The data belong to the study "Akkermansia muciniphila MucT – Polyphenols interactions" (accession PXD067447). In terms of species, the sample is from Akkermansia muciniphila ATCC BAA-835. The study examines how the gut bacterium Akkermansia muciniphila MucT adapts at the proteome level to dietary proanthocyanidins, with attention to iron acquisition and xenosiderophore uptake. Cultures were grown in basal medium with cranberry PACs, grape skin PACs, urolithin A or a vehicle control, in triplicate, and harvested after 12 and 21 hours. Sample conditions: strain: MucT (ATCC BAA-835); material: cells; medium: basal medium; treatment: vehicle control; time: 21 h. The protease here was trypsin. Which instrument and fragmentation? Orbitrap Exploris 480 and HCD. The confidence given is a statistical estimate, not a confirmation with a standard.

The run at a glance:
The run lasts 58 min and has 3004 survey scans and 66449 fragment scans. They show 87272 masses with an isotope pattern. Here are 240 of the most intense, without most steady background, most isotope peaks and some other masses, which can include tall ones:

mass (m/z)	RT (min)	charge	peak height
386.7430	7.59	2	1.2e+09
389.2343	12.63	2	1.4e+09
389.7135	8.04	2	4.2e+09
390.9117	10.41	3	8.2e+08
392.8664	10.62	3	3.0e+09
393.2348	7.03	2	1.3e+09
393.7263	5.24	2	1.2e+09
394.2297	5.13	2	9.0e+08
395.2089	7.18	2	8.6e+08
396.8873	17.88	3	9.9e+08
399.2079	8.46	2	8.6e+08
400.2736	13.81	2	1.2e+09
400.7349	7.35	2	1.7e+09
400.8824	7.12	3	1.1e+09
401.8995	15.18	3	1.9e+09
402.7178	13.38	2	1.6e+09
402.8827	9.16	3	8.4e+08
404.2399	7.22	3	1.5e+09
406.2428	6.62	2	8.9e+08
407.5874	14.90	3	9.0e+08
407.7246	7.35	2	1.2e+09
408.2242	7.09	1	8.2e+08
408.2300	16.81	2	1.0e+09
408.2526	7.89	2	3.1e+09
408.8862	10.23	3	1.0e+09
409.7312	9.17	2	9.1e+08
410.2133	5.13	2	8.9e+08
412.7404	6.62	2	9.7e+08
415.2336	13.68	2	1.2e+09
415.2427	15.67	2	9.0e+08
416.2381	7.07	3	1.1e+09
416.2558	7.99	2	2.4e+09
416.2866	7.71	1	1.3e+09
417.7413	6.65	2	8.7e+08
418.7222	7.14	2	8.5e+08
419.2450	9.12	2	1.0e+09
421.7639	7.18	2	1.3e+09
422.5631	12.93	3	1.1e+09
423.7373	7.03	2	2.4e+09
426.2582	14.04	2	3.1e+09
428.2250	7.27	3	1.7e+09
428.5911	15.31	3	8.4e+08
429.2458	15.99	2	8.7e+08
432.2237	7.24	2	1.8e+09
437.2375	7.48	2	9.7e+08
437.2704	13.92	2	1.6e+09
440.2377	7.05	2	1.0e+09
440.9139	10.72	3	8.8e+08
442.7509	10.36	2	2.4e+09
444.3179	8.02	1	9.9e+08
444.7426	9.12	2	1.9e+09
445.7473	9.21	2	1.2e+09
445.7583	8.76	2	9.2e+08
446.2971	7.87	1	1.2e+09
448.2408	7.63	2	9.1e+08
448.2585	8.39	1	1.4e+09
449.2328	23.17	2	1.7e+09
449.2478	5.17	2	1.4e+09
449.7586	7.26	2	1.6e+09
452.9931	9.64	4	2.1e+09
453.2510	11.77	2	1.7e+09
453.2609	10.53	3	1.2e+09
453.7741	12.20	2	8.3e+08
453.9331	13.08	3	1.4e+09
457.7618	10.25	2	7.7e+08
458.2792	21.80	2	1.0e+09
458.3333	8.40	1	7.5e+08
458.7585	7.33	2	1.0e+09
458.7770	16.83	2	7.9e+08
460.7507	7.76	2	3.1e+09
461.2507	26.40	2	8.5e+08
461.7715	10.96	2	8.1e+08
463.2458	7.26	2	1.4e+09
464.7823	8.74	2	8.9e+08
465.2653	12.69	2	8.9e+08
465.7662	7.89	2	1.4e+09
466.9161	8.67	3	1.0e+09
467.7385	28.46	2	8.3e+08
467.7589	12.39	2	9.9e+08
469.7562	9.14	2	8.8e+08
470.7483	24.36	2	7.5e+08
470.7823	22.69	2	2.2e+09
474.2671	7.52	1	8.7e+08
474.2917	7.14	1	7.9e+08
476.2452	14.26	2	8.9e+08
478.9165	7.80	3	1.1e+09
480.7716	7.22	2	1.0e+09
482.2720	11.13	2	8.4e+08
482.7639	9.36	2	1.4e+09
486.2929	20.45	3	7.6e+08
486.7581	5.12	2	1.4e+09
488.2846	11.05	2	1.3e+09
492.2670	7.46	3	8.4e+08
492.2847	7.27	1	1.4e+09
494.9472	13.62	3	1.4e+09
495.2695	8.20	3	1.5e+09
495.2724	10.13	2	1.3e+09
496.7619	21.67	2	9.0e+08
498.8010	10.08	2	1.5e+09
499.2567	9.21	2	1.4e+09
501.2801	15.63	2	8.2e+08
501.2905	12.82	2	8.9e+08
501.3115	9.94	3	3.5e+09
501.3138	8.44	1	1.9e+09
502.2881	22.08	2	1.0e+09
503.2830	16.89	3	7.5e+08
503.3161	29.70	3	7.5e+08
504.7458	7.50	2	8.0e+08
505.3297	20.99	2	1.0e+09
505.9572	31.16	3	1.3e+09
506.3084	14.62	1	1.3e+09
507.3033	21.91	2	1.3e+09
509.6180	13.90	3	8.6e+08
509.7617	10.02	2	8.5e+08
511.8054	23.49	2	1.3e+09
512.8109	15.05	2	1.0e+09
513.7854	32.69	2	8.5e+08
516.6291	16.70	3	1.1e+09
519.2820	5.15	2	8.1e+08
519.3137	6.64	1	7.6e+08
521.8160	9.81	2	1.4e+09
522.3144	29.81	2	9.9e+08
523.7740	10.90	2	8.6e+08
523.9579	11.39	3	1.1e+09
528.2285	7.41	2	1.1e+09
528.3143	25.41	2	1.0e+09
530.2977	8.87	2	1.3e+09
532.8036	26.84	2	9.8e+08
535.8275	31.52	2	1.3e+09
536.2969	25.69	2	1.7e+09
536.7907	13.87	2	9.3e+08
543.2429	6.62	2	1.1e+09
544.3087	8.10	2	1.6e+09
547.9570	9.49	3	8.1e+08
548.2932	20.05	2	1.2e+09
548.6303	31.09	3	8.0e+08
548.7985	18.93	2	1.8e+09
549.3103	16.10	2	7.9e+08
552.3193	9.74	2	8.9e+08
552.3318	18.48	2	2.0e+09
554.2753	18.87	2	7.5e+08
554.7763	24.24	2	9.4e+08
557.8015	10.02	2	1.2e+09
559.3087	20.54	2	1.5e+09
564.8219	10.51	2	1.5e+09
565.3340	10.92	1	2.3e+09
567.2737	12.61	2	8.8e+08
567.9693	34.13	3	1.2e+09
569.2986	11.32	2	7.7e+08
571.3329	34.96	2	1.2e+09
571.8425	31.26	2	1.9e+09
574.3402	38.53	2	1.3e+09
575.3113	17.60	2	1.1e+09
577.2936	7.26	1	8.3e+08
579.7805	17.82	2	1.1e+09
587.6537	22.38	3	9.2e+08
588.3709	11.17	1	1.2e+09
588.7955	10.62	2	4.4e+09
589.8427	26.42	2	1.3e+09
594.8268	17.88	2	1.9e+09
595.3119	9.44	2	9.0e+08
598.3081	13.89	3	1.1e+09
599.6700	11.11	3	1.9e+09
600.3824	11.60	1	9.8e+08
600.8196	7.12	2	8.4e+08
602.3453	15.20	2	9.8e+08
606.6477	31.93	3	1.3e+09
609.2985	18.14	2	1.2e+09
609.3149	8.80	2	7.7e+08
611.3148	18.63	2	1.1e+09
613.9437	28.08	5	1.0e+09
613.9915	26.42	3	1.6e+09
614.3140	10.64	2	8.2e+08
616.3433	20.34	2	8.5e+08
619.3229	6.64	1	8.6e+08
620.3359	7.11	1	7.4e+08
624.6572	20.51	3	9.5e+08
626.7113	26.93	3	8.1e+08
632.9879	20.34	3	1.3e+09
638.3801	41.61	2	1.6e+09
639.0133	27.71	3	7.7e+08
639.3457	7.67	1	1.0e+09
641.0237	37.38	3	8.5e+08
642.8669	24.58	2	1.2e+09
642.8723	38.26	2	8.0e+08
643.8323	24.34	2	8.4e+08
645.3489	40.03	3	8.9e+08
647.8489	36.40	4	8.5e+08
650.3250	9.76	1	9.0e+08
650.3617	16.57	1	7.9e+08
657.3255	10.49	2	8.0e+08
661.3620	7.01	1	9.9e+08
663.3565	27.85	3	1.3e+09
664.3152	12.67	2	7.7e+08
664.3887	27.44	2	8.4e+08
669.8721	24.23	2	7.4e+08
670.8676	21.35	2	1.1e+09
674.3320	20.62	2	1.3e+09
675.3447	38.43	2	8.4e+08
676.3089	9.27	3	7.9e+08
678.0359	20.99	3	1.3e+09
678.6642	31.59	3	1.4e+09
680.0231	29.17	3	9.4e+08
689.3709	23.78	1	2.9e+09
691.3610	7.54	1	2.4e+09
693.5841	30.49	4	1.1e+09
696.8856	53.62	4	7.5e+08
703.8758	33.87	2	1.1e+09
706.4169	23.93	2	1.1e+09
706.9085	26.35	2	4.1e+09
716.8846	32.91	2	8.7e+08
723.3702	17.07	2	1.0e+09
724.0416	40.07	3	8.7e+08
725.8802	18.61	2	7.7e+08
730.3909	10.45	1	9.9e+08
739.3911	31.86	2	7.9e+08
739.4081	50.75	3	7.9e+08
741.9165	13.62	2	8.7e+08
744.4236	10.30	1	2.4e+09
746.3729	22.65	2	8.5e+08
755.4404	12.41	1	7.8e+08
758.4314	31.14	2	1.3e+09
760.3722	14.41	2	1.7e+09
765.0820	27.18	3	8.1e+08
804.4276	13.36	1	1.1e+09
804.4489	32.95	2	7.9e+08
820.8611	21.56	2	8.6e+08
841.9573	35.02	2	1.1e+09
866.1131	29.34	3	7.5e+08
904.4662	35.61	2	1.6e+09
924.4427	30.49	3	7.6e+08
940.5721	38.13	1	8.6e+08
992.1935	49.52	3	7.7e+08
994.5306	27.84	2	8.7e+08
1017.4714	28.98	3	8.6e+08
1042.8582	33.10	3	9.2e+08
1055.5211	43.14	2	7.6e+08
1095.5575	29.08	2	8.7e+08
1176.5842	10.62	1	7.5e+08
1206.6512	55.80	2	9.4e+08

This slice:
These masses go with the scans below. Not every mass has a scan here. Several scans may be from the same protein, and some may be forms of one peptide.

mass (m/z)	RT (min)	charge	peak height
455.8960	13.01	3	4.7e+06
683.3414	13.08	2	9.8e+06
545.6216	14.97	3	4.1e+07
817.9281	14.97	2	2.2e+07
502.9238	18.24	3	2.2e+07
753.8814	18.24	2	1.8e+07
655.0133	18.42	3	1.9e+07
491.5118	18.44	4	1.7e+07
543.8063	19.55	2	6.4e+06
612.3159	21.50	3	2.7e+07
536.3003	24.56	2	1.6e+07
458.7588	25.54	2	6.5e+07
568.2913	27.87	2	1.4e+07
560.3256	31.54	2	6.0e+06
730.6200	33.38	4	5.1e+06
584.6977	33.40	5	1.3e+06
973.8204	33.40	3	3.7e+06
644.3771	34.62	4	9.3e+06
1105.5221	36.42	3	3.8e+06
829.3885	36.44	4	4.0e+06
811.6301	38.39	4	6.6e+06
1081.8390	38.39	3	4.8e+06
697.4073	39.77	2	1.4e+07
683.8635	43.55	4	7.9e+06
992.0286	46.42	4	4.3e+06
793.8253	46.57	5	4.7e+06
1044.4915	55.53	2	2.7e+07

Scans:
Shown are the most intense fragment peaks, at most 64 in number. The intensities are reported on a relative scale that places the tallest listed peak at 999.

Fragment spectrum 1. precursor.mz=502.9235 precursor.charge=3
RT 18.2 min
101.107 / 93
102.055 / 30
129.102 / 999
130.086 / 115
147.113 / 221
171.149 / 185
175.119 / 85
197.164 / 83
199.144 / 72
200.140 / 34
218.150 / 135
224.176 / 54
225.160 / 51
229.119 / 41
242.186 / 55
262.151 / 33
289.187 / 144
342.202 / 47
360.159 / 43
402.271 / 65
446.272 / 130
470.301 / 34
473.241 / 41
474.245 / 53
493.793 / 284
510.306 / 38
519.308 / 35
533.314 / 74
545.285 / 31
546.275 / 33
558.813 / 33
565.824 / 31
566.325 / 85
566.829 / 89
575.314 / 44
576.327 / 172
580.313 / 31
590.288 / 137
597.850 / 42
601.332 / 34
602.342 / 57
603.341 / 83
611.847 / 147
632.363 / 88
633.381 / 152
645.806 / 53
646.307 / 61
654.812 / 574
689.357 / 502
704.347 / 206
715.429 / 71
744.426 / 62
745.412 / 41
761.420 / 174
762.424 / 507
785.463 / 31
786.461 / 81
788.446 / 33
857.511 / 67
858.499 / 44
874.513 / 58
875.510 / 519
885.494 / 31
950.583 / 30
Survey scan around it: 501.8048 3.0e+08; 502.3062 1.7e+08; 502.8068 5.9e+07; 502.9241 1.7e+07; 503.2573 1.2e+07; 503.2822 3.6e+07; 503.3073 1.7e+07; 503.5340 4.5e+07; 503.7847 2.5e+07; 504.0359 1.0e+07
Peaks accounted for:
- 175.119: y1
- 580.313: y4
- 590.288: y10^2
- 654.812: y11^2
- 704.347: y12^2
- 199.144: b2
- 645.806: y11-H2O^2
- 171.149: a2
- 102.055: imm(E)
- 646.307: y11-H2O^2 isotope
Candidates, best first:
- VVEAGRDAEELYR, 90%
Looks chimeric with: KLEVMIAAK/2 at m/z 501.80, with y1 147.113, y2 218.150, b2 242.186, y3 289.187, y4 402.271, y5 533.314, y7 761.420, b7 785.463

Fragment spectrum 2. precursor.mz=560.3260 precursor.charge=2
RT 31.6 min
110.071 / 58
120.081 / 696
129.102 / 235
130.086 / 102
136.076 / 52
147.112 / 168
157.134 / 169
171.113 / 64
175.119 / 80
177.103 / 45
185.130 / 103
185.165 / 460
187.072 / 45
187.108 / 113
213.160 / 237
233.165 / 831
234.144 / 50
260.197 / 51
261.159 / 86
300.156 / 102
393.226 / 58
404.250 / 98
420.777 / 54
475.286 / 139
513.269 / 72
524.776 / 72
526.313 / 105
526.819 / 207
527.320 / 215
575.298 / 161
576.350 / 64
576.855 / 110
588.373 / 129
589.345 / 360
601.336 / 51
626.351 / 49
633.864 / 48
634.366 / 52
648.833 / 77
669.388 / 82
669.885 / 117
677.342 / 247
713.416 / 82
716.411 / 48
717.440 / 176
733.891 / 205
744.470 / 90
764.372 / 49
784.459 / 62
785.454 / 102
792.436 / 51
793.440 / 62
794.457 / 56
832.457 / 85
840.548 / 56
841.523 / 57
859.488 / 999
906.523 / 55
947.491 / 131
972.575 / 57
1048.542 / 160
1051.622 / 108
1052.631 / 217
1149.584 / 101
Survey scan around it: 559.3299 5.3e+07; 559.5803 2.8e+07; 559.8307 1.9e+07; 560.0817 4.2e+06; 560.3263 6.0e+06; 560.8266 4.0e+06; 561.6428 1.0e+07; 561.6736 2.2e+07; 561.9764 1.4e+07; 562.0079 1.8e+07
Peaks accounted for:
- 147.112: y1
- 234.144: y2
- 404.250: y4
- 475.286: y5
- 588.373: y6
- 744.470: y8
- 859.488: y9
- 972.575: y10
- 261.159: b2
- 129.102: y1-H2O
- 130.086: y1-NH3
- 233.165: a2
- 120.081: imm(F)
Candidates, best first:
- FIN[Deamidated]GVLAGISK, 99%

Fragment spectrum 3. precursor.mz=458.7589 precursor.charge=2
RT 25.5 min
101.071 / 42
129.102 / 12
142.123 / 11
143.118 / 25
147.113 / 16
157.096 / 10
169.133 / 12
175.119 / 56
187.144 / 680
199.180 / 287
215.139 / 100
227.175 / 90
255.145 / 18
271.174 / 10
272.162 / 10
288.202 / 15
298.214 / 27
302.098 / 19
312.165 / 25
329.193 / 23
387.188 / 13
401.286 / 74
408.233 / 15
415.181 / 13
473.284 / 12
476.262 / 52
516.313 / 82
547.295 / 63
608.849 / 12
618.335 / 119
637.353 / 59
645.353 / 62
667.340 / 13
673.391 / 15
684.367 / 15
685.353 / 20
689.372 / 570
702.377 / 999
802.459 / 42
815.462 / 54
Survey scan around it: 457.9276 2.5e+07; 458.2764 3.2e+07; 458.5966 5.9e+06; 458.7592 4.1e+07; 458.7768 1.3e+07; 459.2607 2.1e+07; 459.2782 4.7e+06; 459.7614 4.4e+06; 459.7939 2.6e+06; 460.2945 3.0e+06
Peaks accounted for:
- 175.119: y1
- 288.202: y2
- 401.286: y3
- 516.313: y4
- 645.353: y5
- 702.377: y6
- 815.462: y7
- 408.233: y7^2
- 215.139: b2
- 272.162: b3
- 271.174: y2-NH3
- 684.367: y6-H2O
- 685.353: y6-NH3
- 187.144: a2
- 302.098: GED internal
- 415.181: LGED internal
Candidates, best first:
- TLGEDILR, 99%
Looks chimeric with: LIAAAFGPR/2 at m/z 458.27, with b2 227.175, b3 298.214, y3 329.193, y4 476.262, y5 547.295, y6 618.335, y7 689.372, y8 802.459

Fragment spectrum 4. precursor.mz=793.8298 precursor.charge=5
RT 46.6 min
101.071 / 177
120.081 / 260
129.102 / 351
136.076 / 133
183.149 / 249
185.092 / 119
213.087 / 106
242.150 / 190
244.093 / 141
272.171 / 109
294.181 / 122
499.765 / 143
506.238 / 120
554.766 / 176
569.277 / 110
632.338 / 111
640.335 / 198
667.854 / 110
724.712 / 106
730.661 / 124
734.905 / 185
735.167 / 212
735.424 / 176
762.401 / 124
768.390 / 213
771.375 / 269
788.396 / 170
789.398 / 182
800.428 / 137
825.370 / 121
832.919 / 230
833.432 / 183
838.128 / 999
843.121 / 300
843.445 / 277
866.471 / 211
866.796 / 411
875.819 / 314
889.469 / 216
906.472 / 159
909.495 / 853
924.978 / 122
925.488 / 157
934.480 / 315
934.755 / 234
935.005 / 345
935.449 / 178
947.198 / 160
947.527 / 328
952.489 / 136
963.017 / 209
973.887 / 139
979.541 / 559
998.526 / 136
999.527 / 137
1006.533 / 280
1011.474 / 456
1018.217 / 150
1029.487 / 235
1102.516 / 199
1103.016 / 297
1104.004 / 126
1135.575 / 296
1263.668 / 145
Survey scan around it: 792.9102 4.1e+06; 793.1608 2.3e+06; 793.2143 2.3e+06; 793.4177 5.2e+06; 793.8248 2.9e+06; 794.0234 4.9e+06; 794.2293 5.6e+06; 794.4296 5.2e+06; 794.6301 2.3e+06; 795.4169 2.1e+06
Peaks accounted for:
- 1006.533: y9
- 1135.575: y10
- 1263.668: y11
- 632.338: y11^2
- 667.854: y12^2
- 838.128: y22^3
- 875.819: y23^3
- 909.495: y24^3
- 947.198: y25^3
- 979.541: y26^3
- 1029.487: b9
- 213.087: b2-H2O
- 640.335: b6-H2O
- 768.390: b7-H2O
- 1011.474: b9-H2O
- 506.238: b9-H2O^2
- 554.766: b10-H2O^2
- 952.489: b17-NH3^2
- 101.071: imm(Q)
- 120.081: imm(F)
- 947.527: y25^3 isotope
Candidates, best first:
- ETADKLQQDPLTLPVRDQLQDLLAKEGEFNASLLR, 90%

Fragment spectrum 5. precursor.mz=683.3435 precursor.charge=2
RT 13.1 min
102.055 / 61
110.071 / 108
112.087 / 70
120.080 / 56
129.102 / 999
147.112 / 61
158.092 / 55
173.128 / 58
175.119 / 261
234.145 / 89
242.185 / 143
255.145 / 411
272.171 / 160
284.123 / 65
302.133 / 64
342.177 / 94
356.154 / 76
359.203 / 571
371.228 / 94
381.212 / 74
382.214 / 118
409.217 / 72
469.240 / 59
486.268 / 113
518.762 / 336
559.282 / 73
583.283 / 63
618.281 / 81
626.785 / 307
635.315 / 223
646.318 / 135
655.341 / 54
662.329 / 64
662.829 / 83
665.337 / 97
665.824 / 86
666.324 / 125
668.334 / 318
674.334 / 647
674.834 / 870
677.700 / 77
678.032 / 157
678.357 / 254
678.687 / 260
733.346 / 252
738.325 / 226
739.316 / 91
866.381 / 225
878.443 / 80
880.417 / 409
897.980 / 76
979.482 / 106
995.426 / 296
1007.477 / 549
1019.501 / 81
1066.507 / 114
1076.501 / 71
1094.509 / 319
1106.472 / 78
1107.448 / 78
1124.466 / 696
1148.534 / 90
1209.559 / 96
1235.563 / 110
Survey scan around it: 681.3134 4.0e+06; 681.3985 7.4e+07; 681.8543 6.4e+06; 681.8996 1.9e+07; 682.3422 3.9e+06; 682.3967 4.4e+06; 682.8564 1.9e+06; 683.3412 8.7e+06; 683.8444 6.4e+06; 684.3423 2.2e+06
Peaks accounted for:
- 175.119: y1
- 272.171: y2
- 359.203: y3
- 559.282: y5
- 646.318: y6
- 733.346: y7
- 880.417: y8
- 518.762: y9^2
- 583.283: y10^2
- 486.268: b4
- 878.443: b8
- 1007.477: b9
- 1094.509: b10
- 158.092: y1-NH3
- 255.145: y2-NH3
- 342.177: y3-NH3
- 1148.534: y10-NH3
- 1235.563: y11-NH3
- 618.281: y11-NH3^2
- 469.240: b4-NH3
- 1076.501: b10-H2O
- 173.128: a2
- 979.482: a9
- 674.334: precursor-H2O^2
- 674.834: precursor-NH3^2
- 102.055: imm(E)
- 112.087: imm(R-NH3)
- 120.080: imm(F)
Candidates, best first:
- LSERFSSAESPR, 99%
Looks chimeric with: LKEEQCPEAYR/2 at m/z 683.33, with b2 242.185, b3 371.228, y3 409.217, y5 635.315, y6 738.325, y7 866.381, y8 995.426, y9 1124.466

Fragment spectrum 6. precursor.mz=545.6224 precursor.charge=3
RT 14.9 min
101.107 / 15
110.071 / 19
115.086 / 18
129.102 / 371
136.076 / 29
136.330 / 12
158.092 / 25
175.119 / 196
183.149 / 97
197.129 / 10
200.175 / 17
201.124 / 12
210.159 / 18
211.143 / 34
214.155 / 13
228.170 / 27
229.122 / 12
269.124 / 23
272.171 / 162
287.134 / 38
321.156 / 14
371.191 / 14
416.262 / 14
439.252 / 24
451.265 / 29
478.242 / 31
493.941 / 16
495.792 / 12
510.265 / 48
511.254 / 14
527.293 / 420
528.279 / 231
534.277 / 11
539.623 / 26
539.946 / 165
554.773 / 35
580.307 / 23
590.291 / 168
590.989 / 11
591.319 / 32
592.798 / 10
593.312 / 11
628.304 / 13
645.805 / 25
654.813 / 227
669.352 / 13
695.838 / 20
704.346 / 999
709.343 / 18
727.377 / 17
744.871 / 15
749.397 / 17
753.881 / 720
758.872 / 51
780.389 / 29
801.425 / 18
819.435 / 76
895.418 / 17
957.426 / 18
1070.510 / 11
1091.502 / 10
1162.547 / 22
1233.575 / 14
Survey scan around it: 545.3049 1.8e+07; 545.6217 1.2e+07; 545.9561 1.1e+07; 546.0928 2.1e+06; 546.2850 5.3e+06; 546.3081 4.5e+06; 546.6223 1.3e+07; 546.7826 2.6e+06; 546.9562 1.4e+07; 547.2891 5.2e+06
Against scan 1, this peptide measures about 128.10 Da heavier. Recurring here: that scan's y1, y4, y10^2, y11^2 and y12^2.
Peaks accounted for:
- 175.119: y1
- 451.265: y3
- 580.307: y4
- 780.389: y6
- 895.418: y7
- 554.773: y9^2
- 590.291: y10^2
- 654.813: y11^2
- 704.346: y12^2
- 753.881: y13^2
- 228.170: b2
- 528.279: b10^2
- 592.798: b11^2
- 158.092: y1-NH3
- 321.156: y2-NH3
- 1091.502: y9-NH3
- 1162.547: y10-NH3
- 645.805: y11-H2O^2
- 695.838: y12-NH3^2
- 744.871: y13-H2O^2
- 210.159: b2-H2O
- 211.143: b2-NH3
- 439.252: b4-NH3
- 101.107: a1
- 200.175: a2
- 539.946: precursor-NH3^3
- 136.076: imm(Y)
Candidates, best first:
- KVVEAGRDAEELYR, 99%

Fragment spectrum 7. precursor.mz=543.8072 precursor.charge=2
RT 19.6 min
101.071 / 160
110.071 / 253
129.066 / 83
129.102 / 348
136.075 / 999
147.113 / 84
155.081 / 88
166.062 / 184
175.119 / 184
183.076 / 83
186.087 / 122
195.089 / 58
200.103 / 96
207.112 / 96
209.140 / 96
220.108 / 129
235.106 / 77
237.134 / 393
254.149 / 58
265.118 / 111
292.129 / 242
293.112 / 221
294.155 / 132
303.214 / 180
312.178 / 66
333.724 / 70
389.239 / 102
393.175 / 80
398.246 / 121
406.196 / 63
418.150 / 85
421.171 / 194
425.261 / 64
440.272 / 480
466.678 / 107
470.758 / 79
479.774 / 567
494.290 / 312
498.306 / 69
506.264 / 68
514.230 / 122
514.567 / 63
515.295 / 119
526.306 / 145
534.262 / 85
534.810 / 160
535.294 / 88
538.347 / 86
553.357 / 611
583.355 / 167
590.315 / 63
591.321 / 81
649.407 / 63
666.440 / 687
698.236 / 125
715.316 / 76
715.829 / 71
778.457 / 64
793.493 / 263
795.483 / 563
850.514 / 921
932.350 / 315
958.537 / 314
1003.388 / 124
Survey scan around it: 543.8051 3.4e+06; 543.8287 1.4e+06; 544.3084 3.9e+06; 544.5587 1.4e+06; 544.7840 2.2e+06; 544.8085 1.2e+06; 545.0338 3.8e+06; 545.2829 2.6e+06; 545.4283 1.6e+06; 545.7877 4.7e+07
Peaks accounted for:
- 147.113: y1
- 303.214: y2
- 440.272: y3
- 553.357: y4
- 666.440: y5
- 333.724: y5^2
- 795.483: y6
- 398.246: y6^2
- 958.537: y7
- 479.774: y7^2
- 515.295: y8^2
- 129.066: b2
- 292.129: b3
- 421.171: b4
- 470.758: b8^2
- 129.102: y1-H2O
- 778.457: y6-NH3
- 389.239: y6-H2O^2
- 101.071: a2
- 393.175: a4
- 535.294: precursor-NH3^2
- 207.112: AY-CO internal
- 235.106: AY internal
- 265.118: YE-CO internal
- 293.112: YE internal
- 406.196: YEL internal
- 110.071: imm(H)
- 136.075: imm(Y)
Candidates, best first:
- GAYELLHRK, 99%

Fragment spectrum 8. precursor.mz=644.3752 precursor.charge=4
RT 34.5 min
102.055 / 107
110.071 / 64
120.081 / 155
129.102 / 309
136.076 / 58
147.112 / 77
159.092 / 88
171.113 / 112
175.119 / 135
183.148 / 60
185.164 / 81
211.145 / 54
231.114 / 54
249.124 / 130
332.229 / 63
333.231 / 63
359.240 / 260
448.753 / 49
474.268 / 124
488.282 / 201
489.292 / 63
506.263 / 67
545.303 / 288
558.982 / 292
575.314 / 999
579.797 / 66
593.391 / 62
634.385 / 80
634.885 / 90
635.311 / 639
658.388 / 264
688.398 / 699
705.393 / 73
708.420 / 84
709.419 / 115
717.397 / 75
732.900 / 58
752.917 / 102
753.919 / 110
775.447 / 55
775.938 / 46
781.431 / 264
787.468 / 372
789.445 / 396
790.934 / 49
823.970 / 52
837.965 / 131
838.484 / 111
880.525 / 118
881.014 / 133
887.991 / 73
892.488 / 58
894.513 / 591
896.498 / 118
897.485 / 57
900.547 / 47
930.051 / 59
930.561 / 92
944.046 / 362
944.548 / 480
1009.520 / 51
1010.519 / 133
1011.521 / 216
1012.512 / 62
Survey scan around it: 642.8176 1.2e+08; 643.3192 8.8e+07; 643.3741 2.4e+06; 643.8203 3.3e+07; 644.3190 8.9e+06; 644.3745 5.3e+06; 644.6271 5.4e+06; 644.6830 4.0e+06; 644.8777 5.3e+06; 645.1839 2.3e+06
Peaks accounted for:
- 175.119: y1
- 359.240: y3
- 488.282: y4
- 575.314: y5
- 688.398: y6
- 787.468: y7
- 900.547: y8
- 171.113: b2
- 897.485: b8
- 705.393: b12^2
- 753.919: b13^2
- 789.445: b14^2
- 837.965: b15^2
- 558.982: b15^3
- 894.513: b16^2
- 944.046: b17^2
- 183.148: LP-CO internal
- 211.145: LP internal
- 102.055: imm(E)
- 110.071: imm(H)
- 136.076: imm(Y)
- 944.548: b17^2 isotope
Candidates, best first:
- LGAYELLHRKDLPAPIVISEAIR, 99%

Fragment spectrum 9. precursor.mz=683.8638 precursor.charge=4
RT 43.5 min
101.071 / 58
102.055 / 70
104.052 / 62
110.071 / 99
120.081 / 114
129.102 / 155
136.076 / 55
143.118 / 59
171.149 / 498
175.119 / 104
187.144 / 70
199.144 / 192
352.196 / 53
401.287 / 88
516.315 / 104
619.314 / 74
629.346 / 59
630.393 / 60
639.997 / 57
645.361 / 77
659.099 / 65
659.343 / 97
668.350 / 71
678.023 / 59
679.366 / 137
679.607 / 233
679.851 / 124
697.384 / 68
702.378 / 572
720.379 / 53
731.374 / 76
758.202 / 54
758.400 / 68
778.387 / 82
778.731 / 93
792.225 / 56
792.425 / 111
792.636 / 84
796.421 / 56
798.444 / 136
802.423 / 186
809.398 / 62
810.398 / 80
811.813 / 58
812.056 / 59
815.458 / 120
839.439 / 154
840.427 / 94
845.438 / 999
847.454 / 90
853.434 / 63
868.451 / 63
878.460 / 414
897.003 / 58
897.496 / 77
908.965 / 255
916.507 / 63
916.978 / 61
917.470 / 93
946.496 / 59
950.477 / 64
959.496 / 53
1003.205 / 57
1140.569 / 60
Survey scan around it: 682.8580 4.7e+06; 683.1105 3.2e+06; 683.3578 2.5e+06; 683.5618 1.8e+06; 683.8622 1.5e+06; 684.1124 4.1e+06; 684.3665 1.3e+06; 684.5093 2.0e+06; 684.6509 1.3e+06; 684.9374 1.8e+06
Relative to scan 3, the neutral mass is about 1815.92 Da heavier. The peaks in common include that scan's y1, y3, y4, y5, y6 and y7.
Peaks accounted for:
- 175.119: y1
- 401.287: y3
- 516.315: y4
- 645.361: y5
- 702.378: y6
- 815.458: y7
- 916.507: y8
- 778.731: y20^3
- 802.423: y21^3
- 845.438: y22^3
- 878.460: y23^3
- 659.099: y23^4
- 199.144: b2
- 809.398: b14^2
- 908.965: b16^2
- 959.496: b17^2
- 639.997: b17^3
- 853.434: b23^3
- 798.444: y7-NH3
- 950.477: b17-H2O^2
- 171.149: a2
- 679.366: precursor-H2O^4
- 679.607: precursor-NH3^4
- 102.055: imm(E)
- 136.076: imm(Y)
Candidates, best first:
- VVEAGRDAEELYREAKTLGEDILR, 99%

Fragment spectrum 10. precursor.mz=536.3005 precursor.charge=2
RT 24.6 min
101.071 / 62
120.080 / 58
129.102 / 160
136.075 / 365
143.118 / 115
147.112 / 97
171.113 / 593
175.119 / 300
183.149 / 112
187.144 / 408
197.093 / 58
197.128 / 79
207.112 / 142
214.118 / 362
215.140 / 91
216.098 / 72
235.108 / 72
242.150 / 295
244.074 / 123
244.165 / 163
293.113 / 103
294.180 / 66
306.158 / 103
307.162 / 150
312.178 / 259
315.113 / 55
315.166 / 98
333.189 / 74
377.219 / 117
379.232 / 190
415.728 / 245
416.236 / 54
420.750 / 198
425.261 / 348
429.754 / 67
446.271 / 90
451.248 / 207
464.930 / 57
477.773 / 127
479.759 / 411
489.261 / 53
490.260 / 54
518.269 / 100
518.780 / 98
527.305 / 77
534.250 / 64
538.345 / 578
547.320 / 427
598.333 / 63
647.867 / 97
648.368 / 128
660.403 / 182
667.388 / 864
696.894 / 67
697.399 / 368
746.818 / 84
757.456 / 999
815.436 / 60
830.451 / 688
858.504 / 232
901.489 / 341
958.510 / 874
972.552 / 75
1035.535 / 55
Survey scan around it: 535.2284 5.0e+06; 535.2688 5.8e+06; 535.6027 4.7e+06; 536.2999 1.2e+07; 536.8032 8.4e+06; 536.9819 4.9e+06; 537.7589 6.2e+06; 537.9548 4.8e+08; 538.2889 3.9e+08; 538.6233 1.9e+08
Peaks accounted for:
- 175.119: y1
- 312.178: y2
- 425.261: y3
- 538.345: y4
- 667.388: y5
- 830.451: y6
- 415.728: y6^2
- 901.489: y7
- 451.248: y7^2
- 958.510: y8
- 479.759: y8^2
- 171.113: b2
- 242.150: b3
- 534.250: b5
- 143.118: a2
- 207.112: AY-CO internal
- 235.108: AY internal
- 293.113: YE internal
- 136.075: imm(Y)
Candidates, best first:
- LGAYELLHR, 99%

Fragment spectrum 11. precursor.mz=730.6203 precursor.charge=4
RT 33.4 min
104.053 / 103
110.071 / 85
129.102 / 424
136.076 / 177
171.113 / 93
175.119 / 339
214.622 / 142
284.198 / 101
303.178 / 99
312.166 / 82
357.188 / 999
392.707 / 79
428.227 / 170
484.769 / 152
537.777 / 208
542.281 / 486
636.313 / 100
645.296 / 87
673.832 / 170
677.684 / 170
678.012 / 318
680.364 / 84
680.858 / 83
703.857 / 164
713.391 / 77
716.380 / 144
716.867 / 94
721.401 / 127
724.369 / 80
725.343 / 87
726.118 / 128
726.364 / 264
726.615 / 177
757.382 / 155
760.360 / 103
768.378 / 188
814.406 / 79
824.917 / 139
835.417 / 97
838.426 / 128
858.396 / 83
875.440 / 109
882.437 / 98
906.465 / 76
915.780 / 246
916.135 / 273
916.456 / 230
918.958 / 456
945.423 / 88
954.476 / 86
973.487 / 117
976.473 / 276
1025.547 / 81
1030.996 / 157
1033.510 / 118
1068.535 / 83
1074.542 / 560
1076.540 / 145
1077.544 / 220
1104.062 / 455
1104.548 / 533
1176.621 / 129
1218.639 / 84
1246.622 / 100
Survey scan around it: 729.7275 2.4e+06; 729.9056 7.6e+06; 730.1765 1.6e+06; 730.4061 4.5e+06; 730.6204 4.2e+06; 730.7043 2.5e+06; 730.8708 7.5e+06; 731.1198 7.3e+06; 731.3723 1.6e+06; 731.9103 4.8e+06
Peaks accounted for:
- 175.119: y1
- 703.857: y12^2
- 768.378: y13^2
- 824.917: y14^2
- 875.440: y15^2
- 918.958: y16^2
- 976.473: y17^2
- 1068.535: y19^2
- 1104.062: y20^2
- 1246.622: y23^2
- 214.622: b3^2
- 357.188: b6^2
- 392.707: b7^2
- 428.227: b8^2
- 484.769: b9^2
- 542.281: b10^2
- 636.313: b12^2
- 757.382: b14^2
- 814.406: b15^2
- 915.780: b25^3
- 1025.547: y9-NH3
- 838.426: b8-NH3
- 726.118: precursor-H2O^4
- 726.364: precursor-NH3^4
- 171.113: GL internal
- 136.076: imm(Y)
- 726.615: precursor-NH3^4 isotope
Candidates, best first:
- RRDGLDAAIDSTLENYSPERVSAIDR, 90%

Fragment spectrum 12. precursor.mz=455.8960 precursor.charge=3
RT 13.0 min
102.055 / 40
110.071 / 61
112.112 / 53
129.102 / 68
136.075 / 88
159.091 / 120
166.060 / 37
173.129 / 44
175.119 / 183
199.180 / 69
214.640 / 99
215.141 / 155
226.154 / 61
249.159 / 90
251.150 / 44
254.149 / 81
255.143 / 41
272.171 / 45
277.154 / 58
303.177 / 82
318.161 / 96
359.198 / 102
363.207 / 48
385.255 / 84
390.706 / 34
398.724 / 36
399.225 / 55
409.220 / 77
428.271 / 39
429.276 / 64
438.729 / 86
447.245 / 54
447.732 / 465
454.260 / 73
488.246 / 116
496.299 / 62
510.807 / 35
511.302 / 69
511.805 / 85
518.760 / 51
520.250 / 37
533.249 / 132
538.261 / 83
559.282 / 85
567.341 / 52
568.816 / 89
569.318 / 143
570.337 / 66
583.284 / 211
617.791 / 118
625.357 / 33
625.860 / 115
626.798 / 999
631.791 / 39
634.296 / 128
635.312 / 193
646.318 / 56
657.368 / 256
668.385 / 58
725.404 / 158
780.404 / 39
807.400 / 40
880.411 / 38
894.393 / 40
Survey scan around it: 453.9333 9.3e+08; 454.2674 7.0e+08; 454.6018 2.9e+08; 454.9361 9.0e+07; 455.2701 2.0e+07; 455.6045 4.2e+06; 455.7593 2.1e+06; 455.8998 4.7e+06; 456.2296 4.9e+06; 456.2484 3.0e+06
Same neutral mass as scan 5, at another charge and at about the same time. Shared peaks include that scan's y1, y2, y3, y5, y6, y8, y9^2 and y10^2.
Peaks accounted for:
- 175.119: y1
- 272.171: y2
- 359.198: y3
- 488.246: y4
- 559.282: y5
- 646.318: y6
- 880.411: y8
- 518.760: y9^2
- 583.284: y10^2
- 626.798: y11^2
- 807.400: b7
- 255.143: y2-NH3
- 617.791: y11-H2O^2
- 173.129: a2
- 520.250: SERF internal
- 102.055: imm(E)
Candidates, best first:
- LSERFSSAESPR, 99%

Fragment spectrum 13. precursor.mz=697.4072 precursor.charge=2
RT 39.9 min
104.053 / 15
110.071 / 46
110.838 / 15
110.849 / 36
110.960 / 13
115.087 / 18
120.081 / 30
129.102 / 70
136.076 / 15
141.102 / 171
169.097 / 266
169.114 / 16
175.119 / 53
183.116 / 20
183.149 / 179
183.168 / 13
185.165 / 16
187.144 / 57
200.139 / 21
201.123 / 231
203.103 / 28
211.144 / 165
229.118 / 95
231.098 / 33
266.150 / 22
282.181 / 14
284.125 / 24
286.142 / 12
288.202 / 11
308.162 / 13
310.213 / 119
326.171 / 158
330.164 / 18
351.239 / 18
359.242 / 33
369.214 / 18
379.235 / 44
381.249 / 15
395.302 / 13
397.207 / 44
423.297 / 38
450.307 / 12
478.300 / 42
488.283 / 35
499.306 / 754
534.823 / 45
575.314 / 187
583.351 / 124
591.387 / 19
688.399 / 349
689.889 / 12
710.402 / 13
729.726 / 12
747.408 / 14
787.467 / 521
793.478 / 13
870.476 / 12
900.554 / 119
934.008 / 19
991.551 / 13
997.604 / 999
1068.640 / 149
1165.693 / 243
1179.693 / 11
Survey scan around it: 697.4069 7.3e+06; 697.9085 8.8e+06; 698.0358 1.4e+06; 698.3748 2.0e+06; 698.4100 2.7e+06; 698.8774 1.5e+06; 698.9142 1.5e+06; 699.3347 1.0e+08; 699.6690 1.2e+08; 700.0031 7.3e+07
Compared with scan 8, this peptide measures about 1180.67 Da lighter. Shared peaks include scan 8's y1, y3, y4, y5, y6, y7 and y8.
Peaks accounted for:
- 175.119: y1
- 288.202: y2
- 359.242: y3
- 488.283: y4
- 575.314: y5
- 688.399: y6
- 787.467: y7
- 900.554: y8
- 997.604: y9
- 499.306: y9^2
- 1068.640: y10
- 534.823: y10^2
- 1165.693: y11
- 583.351: y11^2
- 229.118: b2
- 326.171: b3
- 397.207: b4
- 308.162: b3-H2O
- 201.123: a2
- 369.214: a4
- 141.102: PA-CO internal
- 169.097: PA internal
- 183.149: LP-CO internal
- 211.144: LP internal
- 266.150: PAP internal
- 282.181: LPA internal
- 310.213: PIV internal
- 330.164: ISE internal
- 379.235: LPAP internal
- 381.249: APIV internal
- 423.297: PIVI internal
- 478.300: PAPIV internal
- 591.387: PAPIVI internal
Candidates, best first:
- DLPAPIVISEAIR, 99%

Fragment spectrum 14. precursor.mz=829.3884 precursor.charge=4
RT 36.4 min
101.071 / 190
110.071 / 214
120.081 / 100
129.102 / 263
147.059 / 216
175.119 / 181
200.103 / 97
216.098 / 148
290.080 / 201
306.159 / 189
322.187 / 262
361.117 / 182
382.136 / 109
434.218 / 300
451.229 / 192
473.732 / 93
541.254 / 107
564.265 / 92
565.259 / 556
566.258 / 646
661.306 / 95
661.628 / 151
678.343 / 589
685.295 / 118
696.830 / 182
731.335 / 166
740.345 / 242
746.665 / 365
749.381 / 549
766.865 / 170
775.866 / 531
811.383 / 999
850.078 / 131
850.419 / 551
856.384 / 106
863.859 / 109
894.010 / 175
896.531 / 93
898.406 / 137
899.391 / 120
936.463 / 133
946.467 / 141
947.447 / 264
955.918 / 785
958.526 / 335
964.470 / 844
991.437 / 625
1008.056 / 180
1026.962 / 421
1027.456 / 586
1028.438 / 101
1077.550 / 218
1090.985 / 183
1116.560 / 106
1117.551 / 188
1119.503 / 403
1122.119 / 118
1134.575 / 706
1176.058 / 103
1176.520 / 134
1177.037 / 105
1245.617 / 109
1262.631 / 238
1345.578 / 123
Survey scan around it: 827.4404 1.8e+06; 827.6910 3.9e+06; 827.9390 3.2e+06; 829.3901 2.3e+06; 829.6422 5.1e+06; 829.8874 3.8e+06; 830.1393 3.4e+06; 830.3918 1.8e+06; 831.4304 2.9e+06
Peaks accounted for:
- 175.119: y1
- 306.159: y2
- 434.218: y3
- 565.259: y4
- 678.343: y5
- 749.381: y6
- 964.470: y8
- 1077.550: y9
- 1134.575: y10
- 1262.631: y11
- 322.187: b3
- 451.229: b4
- 566.258: b5
- 696.830: b13^2
- 740.345: b14^2
- 775.866: b15^2
- 811.383: b16^2
- 541.254: b16^3
- 898.406: b17^2
- 955.918: b18^2
- 991.437: b19^2
- 1026.962: b20^2
- 1090.985: b21^2
- 1119.503: b22^2
- 746.665: b22^3
- 946.467: y8-H2O
- 947.447: y8-NH3
- 473.732: y8-H2O^2
- 1116.560: y10-H2O
- 1117.551: y10-NH3
- 1245.617: y11-NH3
- 731.335: b14-H2O^2
- 766.865: b15-H2O^2
- 200.103: AQ internal
- 216.098: NT internal
- 290.080: C[Propionamide]D internal
- 361.117: AC[Propionamide]D internal
- 382.136: HED internal
- 101.071: imm(Q)
- 110.071: imm(H)
- 1027.456: b20^2 isotope
Candidates, best first:
- ALHEDPSNDRGSLSAAC[Propionamide]DAAQGLNTALMQMR, 90%

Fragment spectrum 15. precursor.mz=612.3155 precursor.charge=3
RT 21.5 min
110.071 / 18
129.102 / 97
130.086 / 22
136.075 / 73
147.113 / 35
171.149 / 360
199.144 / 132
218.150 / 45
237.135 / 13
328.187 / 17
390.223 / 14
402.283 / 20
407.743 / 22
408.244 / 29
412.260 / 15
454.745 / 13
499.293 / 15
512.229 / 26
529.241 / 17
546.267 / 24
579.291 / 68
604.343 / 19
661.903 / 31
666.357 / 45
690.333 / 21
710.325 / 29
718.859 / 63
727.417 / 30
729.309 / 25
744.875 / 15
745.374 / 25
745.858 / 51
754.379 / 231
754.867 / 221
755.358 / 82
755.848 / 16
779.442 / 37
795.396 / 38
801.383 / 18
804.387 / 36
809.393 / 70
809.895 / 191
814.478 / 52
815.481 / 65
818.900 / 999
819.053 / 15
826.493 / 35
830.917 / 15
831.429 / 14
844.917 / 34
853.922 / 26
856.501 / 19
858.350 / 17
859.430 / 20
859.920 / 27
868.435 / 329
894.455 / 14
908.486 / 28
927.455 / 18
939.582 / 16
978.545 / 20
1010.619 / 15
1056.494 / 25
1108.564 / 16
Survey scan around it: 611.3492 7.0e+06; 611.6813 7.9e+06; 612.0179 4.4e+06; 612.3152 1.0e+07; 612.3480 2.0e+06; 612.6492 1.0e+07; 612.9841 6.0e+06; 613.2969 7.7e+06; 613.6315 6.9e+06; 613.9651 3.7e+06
Compared with scan 1, the neutral mass is about 328.18 Da heavier. Recurring here: that scan's b2. Shifted by that mass, divided by the ion's charge: that scan's y4 to 908.486 (y7 here), y10^2 to 754.379 (y13^2 here), y11^2 to 818.900 (y14^2 here), y12^2 to 868.435 (y15^2 here).
Peaks accounted for:
- 147.113: y1
- 218.150: y2
- 666.357: y5
- 779.442: y6
- 390.223: y6^2
- 908.486: y7
- 454.745: y7^2
- 1108.564: y9
- 718.859: y12^2
- 754.379: y13^2
- 818.900: y14^2
- 868.435: y15^2
- 579.291: y15^3
- 199.144: b2
- 328.187: b3
- 927.455: b9
- 1056.494: b10
- 744.875: b13^2
- 809.393: b14^2
- 844.917: b15^2
- 129.102: y1-H2O
- 130.086: y1-NH3
- 546.267: y9-NH3^2
- 745.374: y13-H2O^2
- 745.858: y13-NH3^2
- 809.895: y14-H2O^2
- 859.430: y15-H2O^2
- 859.920: y15-NH3^2
- 171.149: a2
- 136.075: imm(Y)
Candidates, best first:
- VVEAGRDAEELYREAK, 99%

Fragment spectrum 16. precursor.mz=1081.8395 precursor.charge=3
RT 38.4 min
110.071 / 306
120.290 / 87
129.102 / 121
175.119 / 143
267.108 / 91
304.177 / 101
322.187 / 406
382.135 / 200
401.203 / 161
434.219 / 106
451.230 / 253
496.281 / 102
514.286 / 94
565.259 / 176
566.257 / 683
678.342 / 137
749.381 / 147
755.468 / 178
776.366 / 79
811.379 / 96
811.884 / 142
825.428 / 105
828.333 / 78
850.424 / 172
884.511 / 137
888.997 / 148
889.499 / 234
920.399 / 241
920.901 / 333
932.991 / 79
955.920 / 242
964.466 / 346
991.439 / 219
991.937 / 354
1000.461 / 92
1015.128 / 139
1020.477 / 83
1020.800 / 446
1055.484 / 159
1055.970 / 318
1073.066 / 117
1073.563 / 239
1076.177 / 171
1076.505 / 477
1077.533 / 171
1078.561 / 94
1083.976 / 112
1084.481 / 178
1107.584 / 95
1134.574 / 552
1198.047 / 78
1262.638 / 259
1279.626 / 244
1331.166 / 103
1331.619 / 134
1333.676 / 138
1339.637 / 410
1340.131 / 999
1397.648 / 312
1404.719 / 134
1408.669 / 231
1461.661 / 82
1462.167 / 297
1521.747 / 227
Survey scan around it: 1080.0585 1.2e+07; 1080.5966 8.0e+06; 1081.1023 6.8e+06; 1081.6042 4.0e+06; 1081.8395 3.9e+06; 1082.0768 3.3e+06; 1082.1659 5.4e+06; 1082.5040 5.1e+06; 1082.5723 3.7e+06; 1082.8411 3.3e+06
Against scan 14, the neutral mass is about 71.03 Da lighter. The peaks in common include scan 14's y1, y3, y4, y5, y6, y8, y10 and y11. Shifted by that mass, divided by the ion's charge: scan 14's b18^2 to 920.399, b19^2 to 955.920, b20^2 to 991.439, b22^2 to 1083.976.
Peaks accounted for:
- 175.119: y1
- 434.219: y3
- 565.259: y4
- 678.342: y5
- 749.381: y6
- 850.424: y7
- 964.466: y8
- 1134.574: y10
- 1262.638: y11
- 1333.676: y12
- 1404.719: y13
- 811.884: y15^2
- 1339.637: y26^2
- 1461.661: y28^2
- 322.187: b3
- 451.230: b4
- 566.257: b5
- 811.379: b16^2
- 920.399: b18^2
- 955.920: b19^2
- 991.439: b20^2
- 1083.976: b22^2
- 1340.131: b27^2
- 304.177: b3-H2O
- 1331.619: b27-NH3^2
- 267.108: HE internal
- 382.135: HED internal
- 110.071: imm(H)
- 920.901: b18^2 isotope
- 991.937: b20^2 isotope
- 1084.481: b22^2 isotope
Candidates, best first:
- ALHEDPSNDRGSLSAACDAAQGLNTALMQMR, 99%
Looks chimeric with: AIDTLKLEGDEATGAQIVYR/2 at m/z 1082.07, with b4 401.203, b5 514.286, b7 755.468, b8 884.511, y10 1107.584, y12 1279.626, y13 1408.669, y14 1521.747

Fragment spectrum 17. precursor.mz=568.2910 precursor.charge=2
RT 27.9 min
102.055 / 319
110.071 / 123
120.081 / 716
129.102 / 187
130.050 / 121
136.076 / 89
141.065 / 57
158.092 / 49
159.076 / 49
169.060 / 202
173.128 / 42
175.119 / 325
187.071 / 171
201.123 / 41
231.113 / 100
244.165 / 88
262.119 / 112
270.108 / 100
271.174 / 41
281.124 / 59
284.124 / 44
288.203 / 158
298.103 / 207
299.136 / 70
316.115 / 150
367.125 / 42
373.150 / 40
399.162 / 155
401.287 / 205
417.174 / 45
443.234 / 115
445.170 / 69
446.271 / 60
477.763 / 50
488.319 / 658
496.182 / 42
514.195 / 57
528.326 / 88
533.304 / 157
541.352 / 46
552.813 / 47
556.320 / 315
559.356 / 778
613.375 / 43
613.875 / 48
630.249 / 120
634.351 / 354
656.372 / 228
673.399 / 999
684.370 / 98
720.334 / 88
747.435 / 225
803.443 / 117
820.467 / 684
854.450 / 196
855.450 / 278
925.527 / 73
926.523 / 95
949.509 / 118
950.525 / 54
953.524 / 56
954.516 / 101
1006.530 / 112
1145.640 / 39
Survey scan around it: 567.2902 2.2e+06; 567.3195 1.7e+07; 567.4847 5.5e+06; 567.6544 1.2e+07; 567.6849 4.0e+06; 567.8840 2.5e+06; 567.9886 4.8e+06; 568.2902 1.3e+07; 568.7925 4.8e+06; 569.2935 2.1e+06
Peaks accounted for:
- 175.119: y1
- 288.203: y2
- 401.287: y3
- 488.319: y4
- 559.356: y5
- 673.399: y6
- 820.467: y7
- 949.509: y8
- 1006.530: y9
- 187.071: b2
- 316.115: b3
- 158.092: y1-NH3
- 271.174: y2-NH3
- 656.372: y6-NH3
- 803.443: y7-NH3
- 169.060: b2-H2O
- 298.103: b3-H2O
- 445.170: b4-H2O
- 630.249: b6-H2O
- 102.055: a1
- 159.076: a2
- 173.128: SL-CO internal
- 201.123: SL internal
- 262.119: FN internal
- 120.081: imm(F)
Candidates, best first:
- EGEFNASLLR, 99%
Looks chimeric with: RANTIPSNVLTSISAR/3 at m/z 567.32, with b4 443.234, y4 446.271, y5 533.304, b5 556.320, y6 634.351, y7 747.435, b8 854.450

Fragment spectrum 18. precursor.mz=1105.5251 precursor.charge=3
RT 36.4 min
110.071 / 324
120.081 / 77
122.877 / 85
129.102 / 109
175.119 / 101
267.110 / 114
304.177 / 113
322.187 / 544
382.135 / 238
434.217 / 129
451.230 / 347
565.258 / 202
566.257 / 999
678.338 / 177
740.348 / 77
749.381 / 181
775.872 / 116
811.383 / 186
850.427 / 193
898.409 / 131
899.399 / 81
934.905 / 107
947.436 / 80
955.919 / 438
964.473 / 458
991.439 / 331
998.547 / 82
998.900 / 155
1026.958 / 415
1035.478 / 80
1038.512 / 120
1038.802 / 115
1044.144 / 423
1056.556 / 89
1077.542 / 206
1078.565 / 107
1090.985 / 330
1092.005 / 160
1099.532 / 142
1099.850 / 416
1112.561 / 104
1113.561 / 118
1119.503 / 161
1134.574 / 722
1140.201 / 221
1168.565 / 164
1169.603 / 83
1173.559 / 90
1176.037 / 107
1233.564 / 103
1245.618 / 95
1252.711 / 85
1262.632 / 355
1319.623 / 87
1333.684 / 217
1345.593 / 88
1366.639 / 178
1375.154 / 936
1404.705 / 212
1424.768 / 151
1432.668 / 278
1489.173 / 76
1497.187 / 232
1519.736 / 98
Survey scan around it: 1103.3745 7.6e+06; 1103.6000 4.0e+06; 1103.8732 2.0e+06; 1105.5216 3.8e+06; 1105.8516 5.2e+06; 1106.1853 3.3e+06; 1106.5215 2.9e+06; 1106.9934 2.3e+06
The same neutral mass as scan 14, in a different charge state and at about the same time. The peaks in common include that scan's y3, y4, y5, y6, y8, y9, y10 and y11.
Peaks accounted for:
- 175.119: y1
- 434.217: y3
- 565.258: y4
- 678.338: y5
- 749.381: y6
- 850.427: y7
- 964.473: y8
- 1077.542: y9
- 1134.574: y10
- 1262.632: y11
- 1333.684: y12
- 1404.705: y13
- 1519.736: y14
- 1168.565: y22^2
- 1375.154: y26^2
- 1432.668: y27^2
- 1497.187: y28^2
- 1044.144: y29^3
- 322.187: b3
- 451.230: b4
- 566.257: b5
- 740.348: b14^2
- 775.872: b15^2
- 811.383: b16^2
- 898.409: b17^2
- 955.919: b18^2
- 991.439: b19^2
- 1026.958: b20^2
- 1090.985: b21^2
- 1119.503: b22^2
- 1176.037: b23^2
- 947.436: y8-NH3
- 1245.618: y11-NH3
- 304.177: b3-H2O
- 1366.639: b27-H2O^2
- 1099.850: precursor-NH3^3
- 267.110: HE internal
- 382.135: HED internal
- 110.071: imm(H)
Candidates, best first:
- ALHEDPSNDRGSLSAAC[Propionamide]DAAQGLNTALMQMR, 90%

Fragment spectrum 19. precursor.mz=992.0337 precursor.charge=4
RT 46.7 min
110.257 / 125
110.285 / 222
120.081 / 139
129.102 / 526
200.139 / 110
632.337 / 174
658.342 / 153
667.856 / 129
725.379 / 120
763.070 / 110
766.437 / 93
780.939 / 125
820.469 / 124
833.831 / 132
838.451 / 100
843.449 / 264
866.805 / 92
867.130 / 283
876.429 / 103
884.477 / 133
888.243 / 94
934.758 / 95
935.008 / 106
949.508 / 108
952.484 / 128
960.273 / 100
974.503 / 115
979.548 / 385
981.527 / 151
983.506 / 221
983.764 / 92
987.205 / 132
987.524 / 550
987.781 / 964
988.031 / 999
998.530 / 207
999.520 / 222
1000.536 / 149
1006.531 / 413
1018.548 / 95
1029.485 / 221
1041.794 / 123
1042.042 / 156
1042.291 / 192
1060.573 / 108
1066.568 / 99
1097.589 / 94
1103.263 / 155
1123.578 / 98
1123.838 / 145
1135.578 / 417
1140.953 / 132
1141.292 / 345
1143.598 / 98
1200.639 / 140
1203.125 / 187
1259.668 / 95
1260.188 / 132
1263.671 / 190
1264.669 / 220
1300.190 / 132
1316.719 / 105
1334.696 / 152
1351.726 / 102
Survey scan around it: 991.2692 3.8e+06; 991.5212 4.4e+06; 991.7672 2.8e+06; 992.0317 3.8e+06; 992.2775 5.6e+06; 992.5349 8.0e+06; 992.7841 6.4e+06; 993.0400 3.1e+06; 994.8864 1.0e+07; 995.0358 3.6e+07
The same neutral mass as scan 4, at another charge and at about the same time. Recurring here: that scan's b9, y9, y10, y11, y11^2, y12^2 and y26^3.
Peaks accounted for:
- 820.469: y7
- 949.508: y8
- 1006.531: y9
- 1135.578: y10
- 1263.671: y11
- 632.337: y11^2
- 1334.696: y12
- 667.856: y12^2
- 780.939: y14^2
- 838.451: y15^2
- 979.548: y26^3
- 1060.573: y28^3
- 1103.263: y29^3
- 1140.953: y30^3
- 658.342: b6
- 1029.485: b9
- 1203.125: b21^2
- 1259.668: b22^2
- 1351.726: b24^2
- 987.205: b26^3
- 952.484: b17-NH3^2
- 987.524: precursor-H2O^4
- 987.781: precursor-NH3^4
- 200.139: AK internal
- 120.081: imm(F)
- 988.031: precursor-NH3^4 isotope
- 1141.292: y30^3 isotope
- 1264.669: y11 isotope
Candidates, best first:
- ETADKLQQDPLTLPVRDQLQDLLAKEGEFNASLLR, 90%

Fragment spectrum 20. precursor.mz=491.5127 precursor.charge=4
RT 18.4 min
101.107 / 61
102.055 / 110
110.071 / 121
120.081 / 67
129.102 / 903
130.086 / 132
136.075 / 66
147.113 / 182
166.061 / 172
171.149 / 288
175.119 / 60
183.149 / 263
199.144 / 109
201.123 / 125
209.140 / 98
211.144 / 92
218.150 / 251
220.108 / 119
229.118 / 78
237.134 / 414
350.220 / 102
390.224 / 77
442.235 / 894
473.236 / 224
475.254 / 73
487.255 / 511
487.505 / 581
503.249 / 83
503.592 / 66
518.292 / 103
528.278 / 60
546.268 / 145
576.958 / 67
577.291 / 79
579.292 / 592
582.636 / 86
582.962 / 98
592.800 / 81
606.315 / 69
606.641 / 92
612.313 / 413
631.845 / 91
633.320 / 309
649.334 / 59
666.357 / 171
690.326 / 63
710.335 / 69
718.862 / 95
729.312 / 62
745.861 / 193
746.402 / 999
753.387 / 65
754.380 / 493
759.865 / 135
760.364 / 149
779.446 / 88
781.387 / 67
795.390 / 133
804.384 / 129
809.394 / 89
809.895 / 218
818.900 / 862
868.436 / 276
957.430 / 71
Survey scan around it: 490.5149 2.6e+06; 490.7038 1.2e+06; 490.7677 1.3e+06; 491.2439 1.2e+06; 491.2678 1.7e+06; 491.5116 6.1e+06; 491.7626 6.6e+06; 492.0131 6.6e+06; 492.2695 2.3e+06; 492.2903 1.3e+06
Relative to scan 15, the neutral mass is about 128.10 Da heavier. Shared peaks include scan 15's y5, y6, y6^2, y12^2, y13^2, y14^2, y15^2 and y15^3.
Peaks accounted for:
- 147.113: y1
- 218.150: y2
- 666.357: y5
- 779.446: y6
- 390.224: y6^2
- 718.862: y12^2
- 754.380: y13^2
- 503.249: y13^3
- 818.900: y14^2
- 546.268: y14^3
- 868.436: y15^2
- 579.292: y15^3
- 612.313: y16^3
- 528.278: b10^2
- 592.800: b11^2
- 649.334: b12^2
- 582.636: b15^3
- 606.315: b16^3
- 129.102: y1-H2O
- 130.086: y1-NH3
- 201.123: y2-NH3
- 745.861: y13-NH3^2
- 809.895: y14-H2O^2
- 211.144: b2-NH3
- 101.107: a1
- 487.255: precursor-NH3^4
- 171.149: VV-CO internal
- 199.144: VV internal
- 229.118: VE internal
- 102.055: imm(E)
- 136.075: imm(Y)
- 487.505: precursor-NH3^4 isotope
Candidates, best first:
- KVVEAGRDAEELYREAK, 99%

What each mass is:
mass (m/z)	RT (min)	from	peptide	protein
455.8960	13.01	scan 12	LSERFSSAESPR	nusB
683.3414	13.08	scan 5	LSERFSSAESPR	nusB
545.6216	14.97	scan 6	KVVEAGRDAEELYR	nusB
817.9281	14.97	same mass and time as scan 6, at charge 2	KVVEAGRDAEELYR	nusB
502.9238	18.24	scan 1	VVEAGRDAEELYR	nusB
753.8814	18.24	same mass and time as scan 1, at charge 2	VVEAGRDAEELYR	nusB
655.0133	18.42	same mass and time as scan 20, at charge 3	KVVEAGRDAEELYREAK	nusB
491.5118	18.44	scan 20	KVVEAGRDAEELYREAK	nusB
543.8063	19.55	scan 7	GAYELLHRK	nusB
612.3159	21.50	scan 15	VVEAGRDAEELYREAK	nusB
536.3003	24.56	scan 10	LGAYELLHR	nusB
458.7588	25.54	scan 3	TLGEDILR	nusB
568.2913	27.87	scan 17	EGEFNASLLR	nusB
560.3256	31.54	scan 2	FIN[Deamidated]GVLAGISK	nusB
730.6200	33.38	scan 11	RRDGLDAAIDSTLENYSPERVSAIDR	nusB
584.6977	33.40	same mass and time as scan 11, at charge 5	RRDGLDAAIDSTLENYSPERVSAIDR	nusB
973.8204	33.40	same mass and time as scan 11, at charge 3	RRDGLDAAIDSTLENYSPERVSAIDR	nusB
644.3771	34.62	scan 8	LGAYELLHRKDLPAPIVISEAIR	nusB
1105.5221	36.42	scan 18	ALHEDPSNDRGSLSAAC[Propionamide]DAAQGLNTALMQMR	nusB
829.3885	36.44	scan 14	ALHEDPSNDRGSLSAAC[Propionamide]DAAQGLNTALMQMR	nusB
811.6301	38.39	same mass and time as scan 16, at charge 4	ALHEDPSNDRGSLSAACDAAQGLNTALMQMR	nusB
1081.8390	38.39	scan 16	ALHEDPSNDRGSLSAACDAAQGLNTALMQMR	nusB
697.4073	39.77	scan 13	DLPAPIVISEAIR	nusB
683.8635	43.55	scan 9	VVEAGRDAEELYREAKTLGEDILR	nusB
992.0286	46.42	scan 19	ETADKLQQDPLTLPVRDQLQDLLAKEGEFNASLLR	nusB
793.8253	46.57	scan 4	ETADKLQQDPLTLPVRDQLQDLLAKEGEFNASLLR	nusB
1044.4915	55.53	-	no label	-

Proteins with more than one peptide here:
- Scans 1, 2, 3, 4, 5, 6, 7, 8, 9, 10, 11, 12, 13, 14, 15, 16, 17, 18, 19 and 20: 16 peptides of Transcription antitermination protein NusB (nusB, B2UNF0). These scans cover residues 70-104, 108-138, 189-239 and 244-289 of its 294 residues.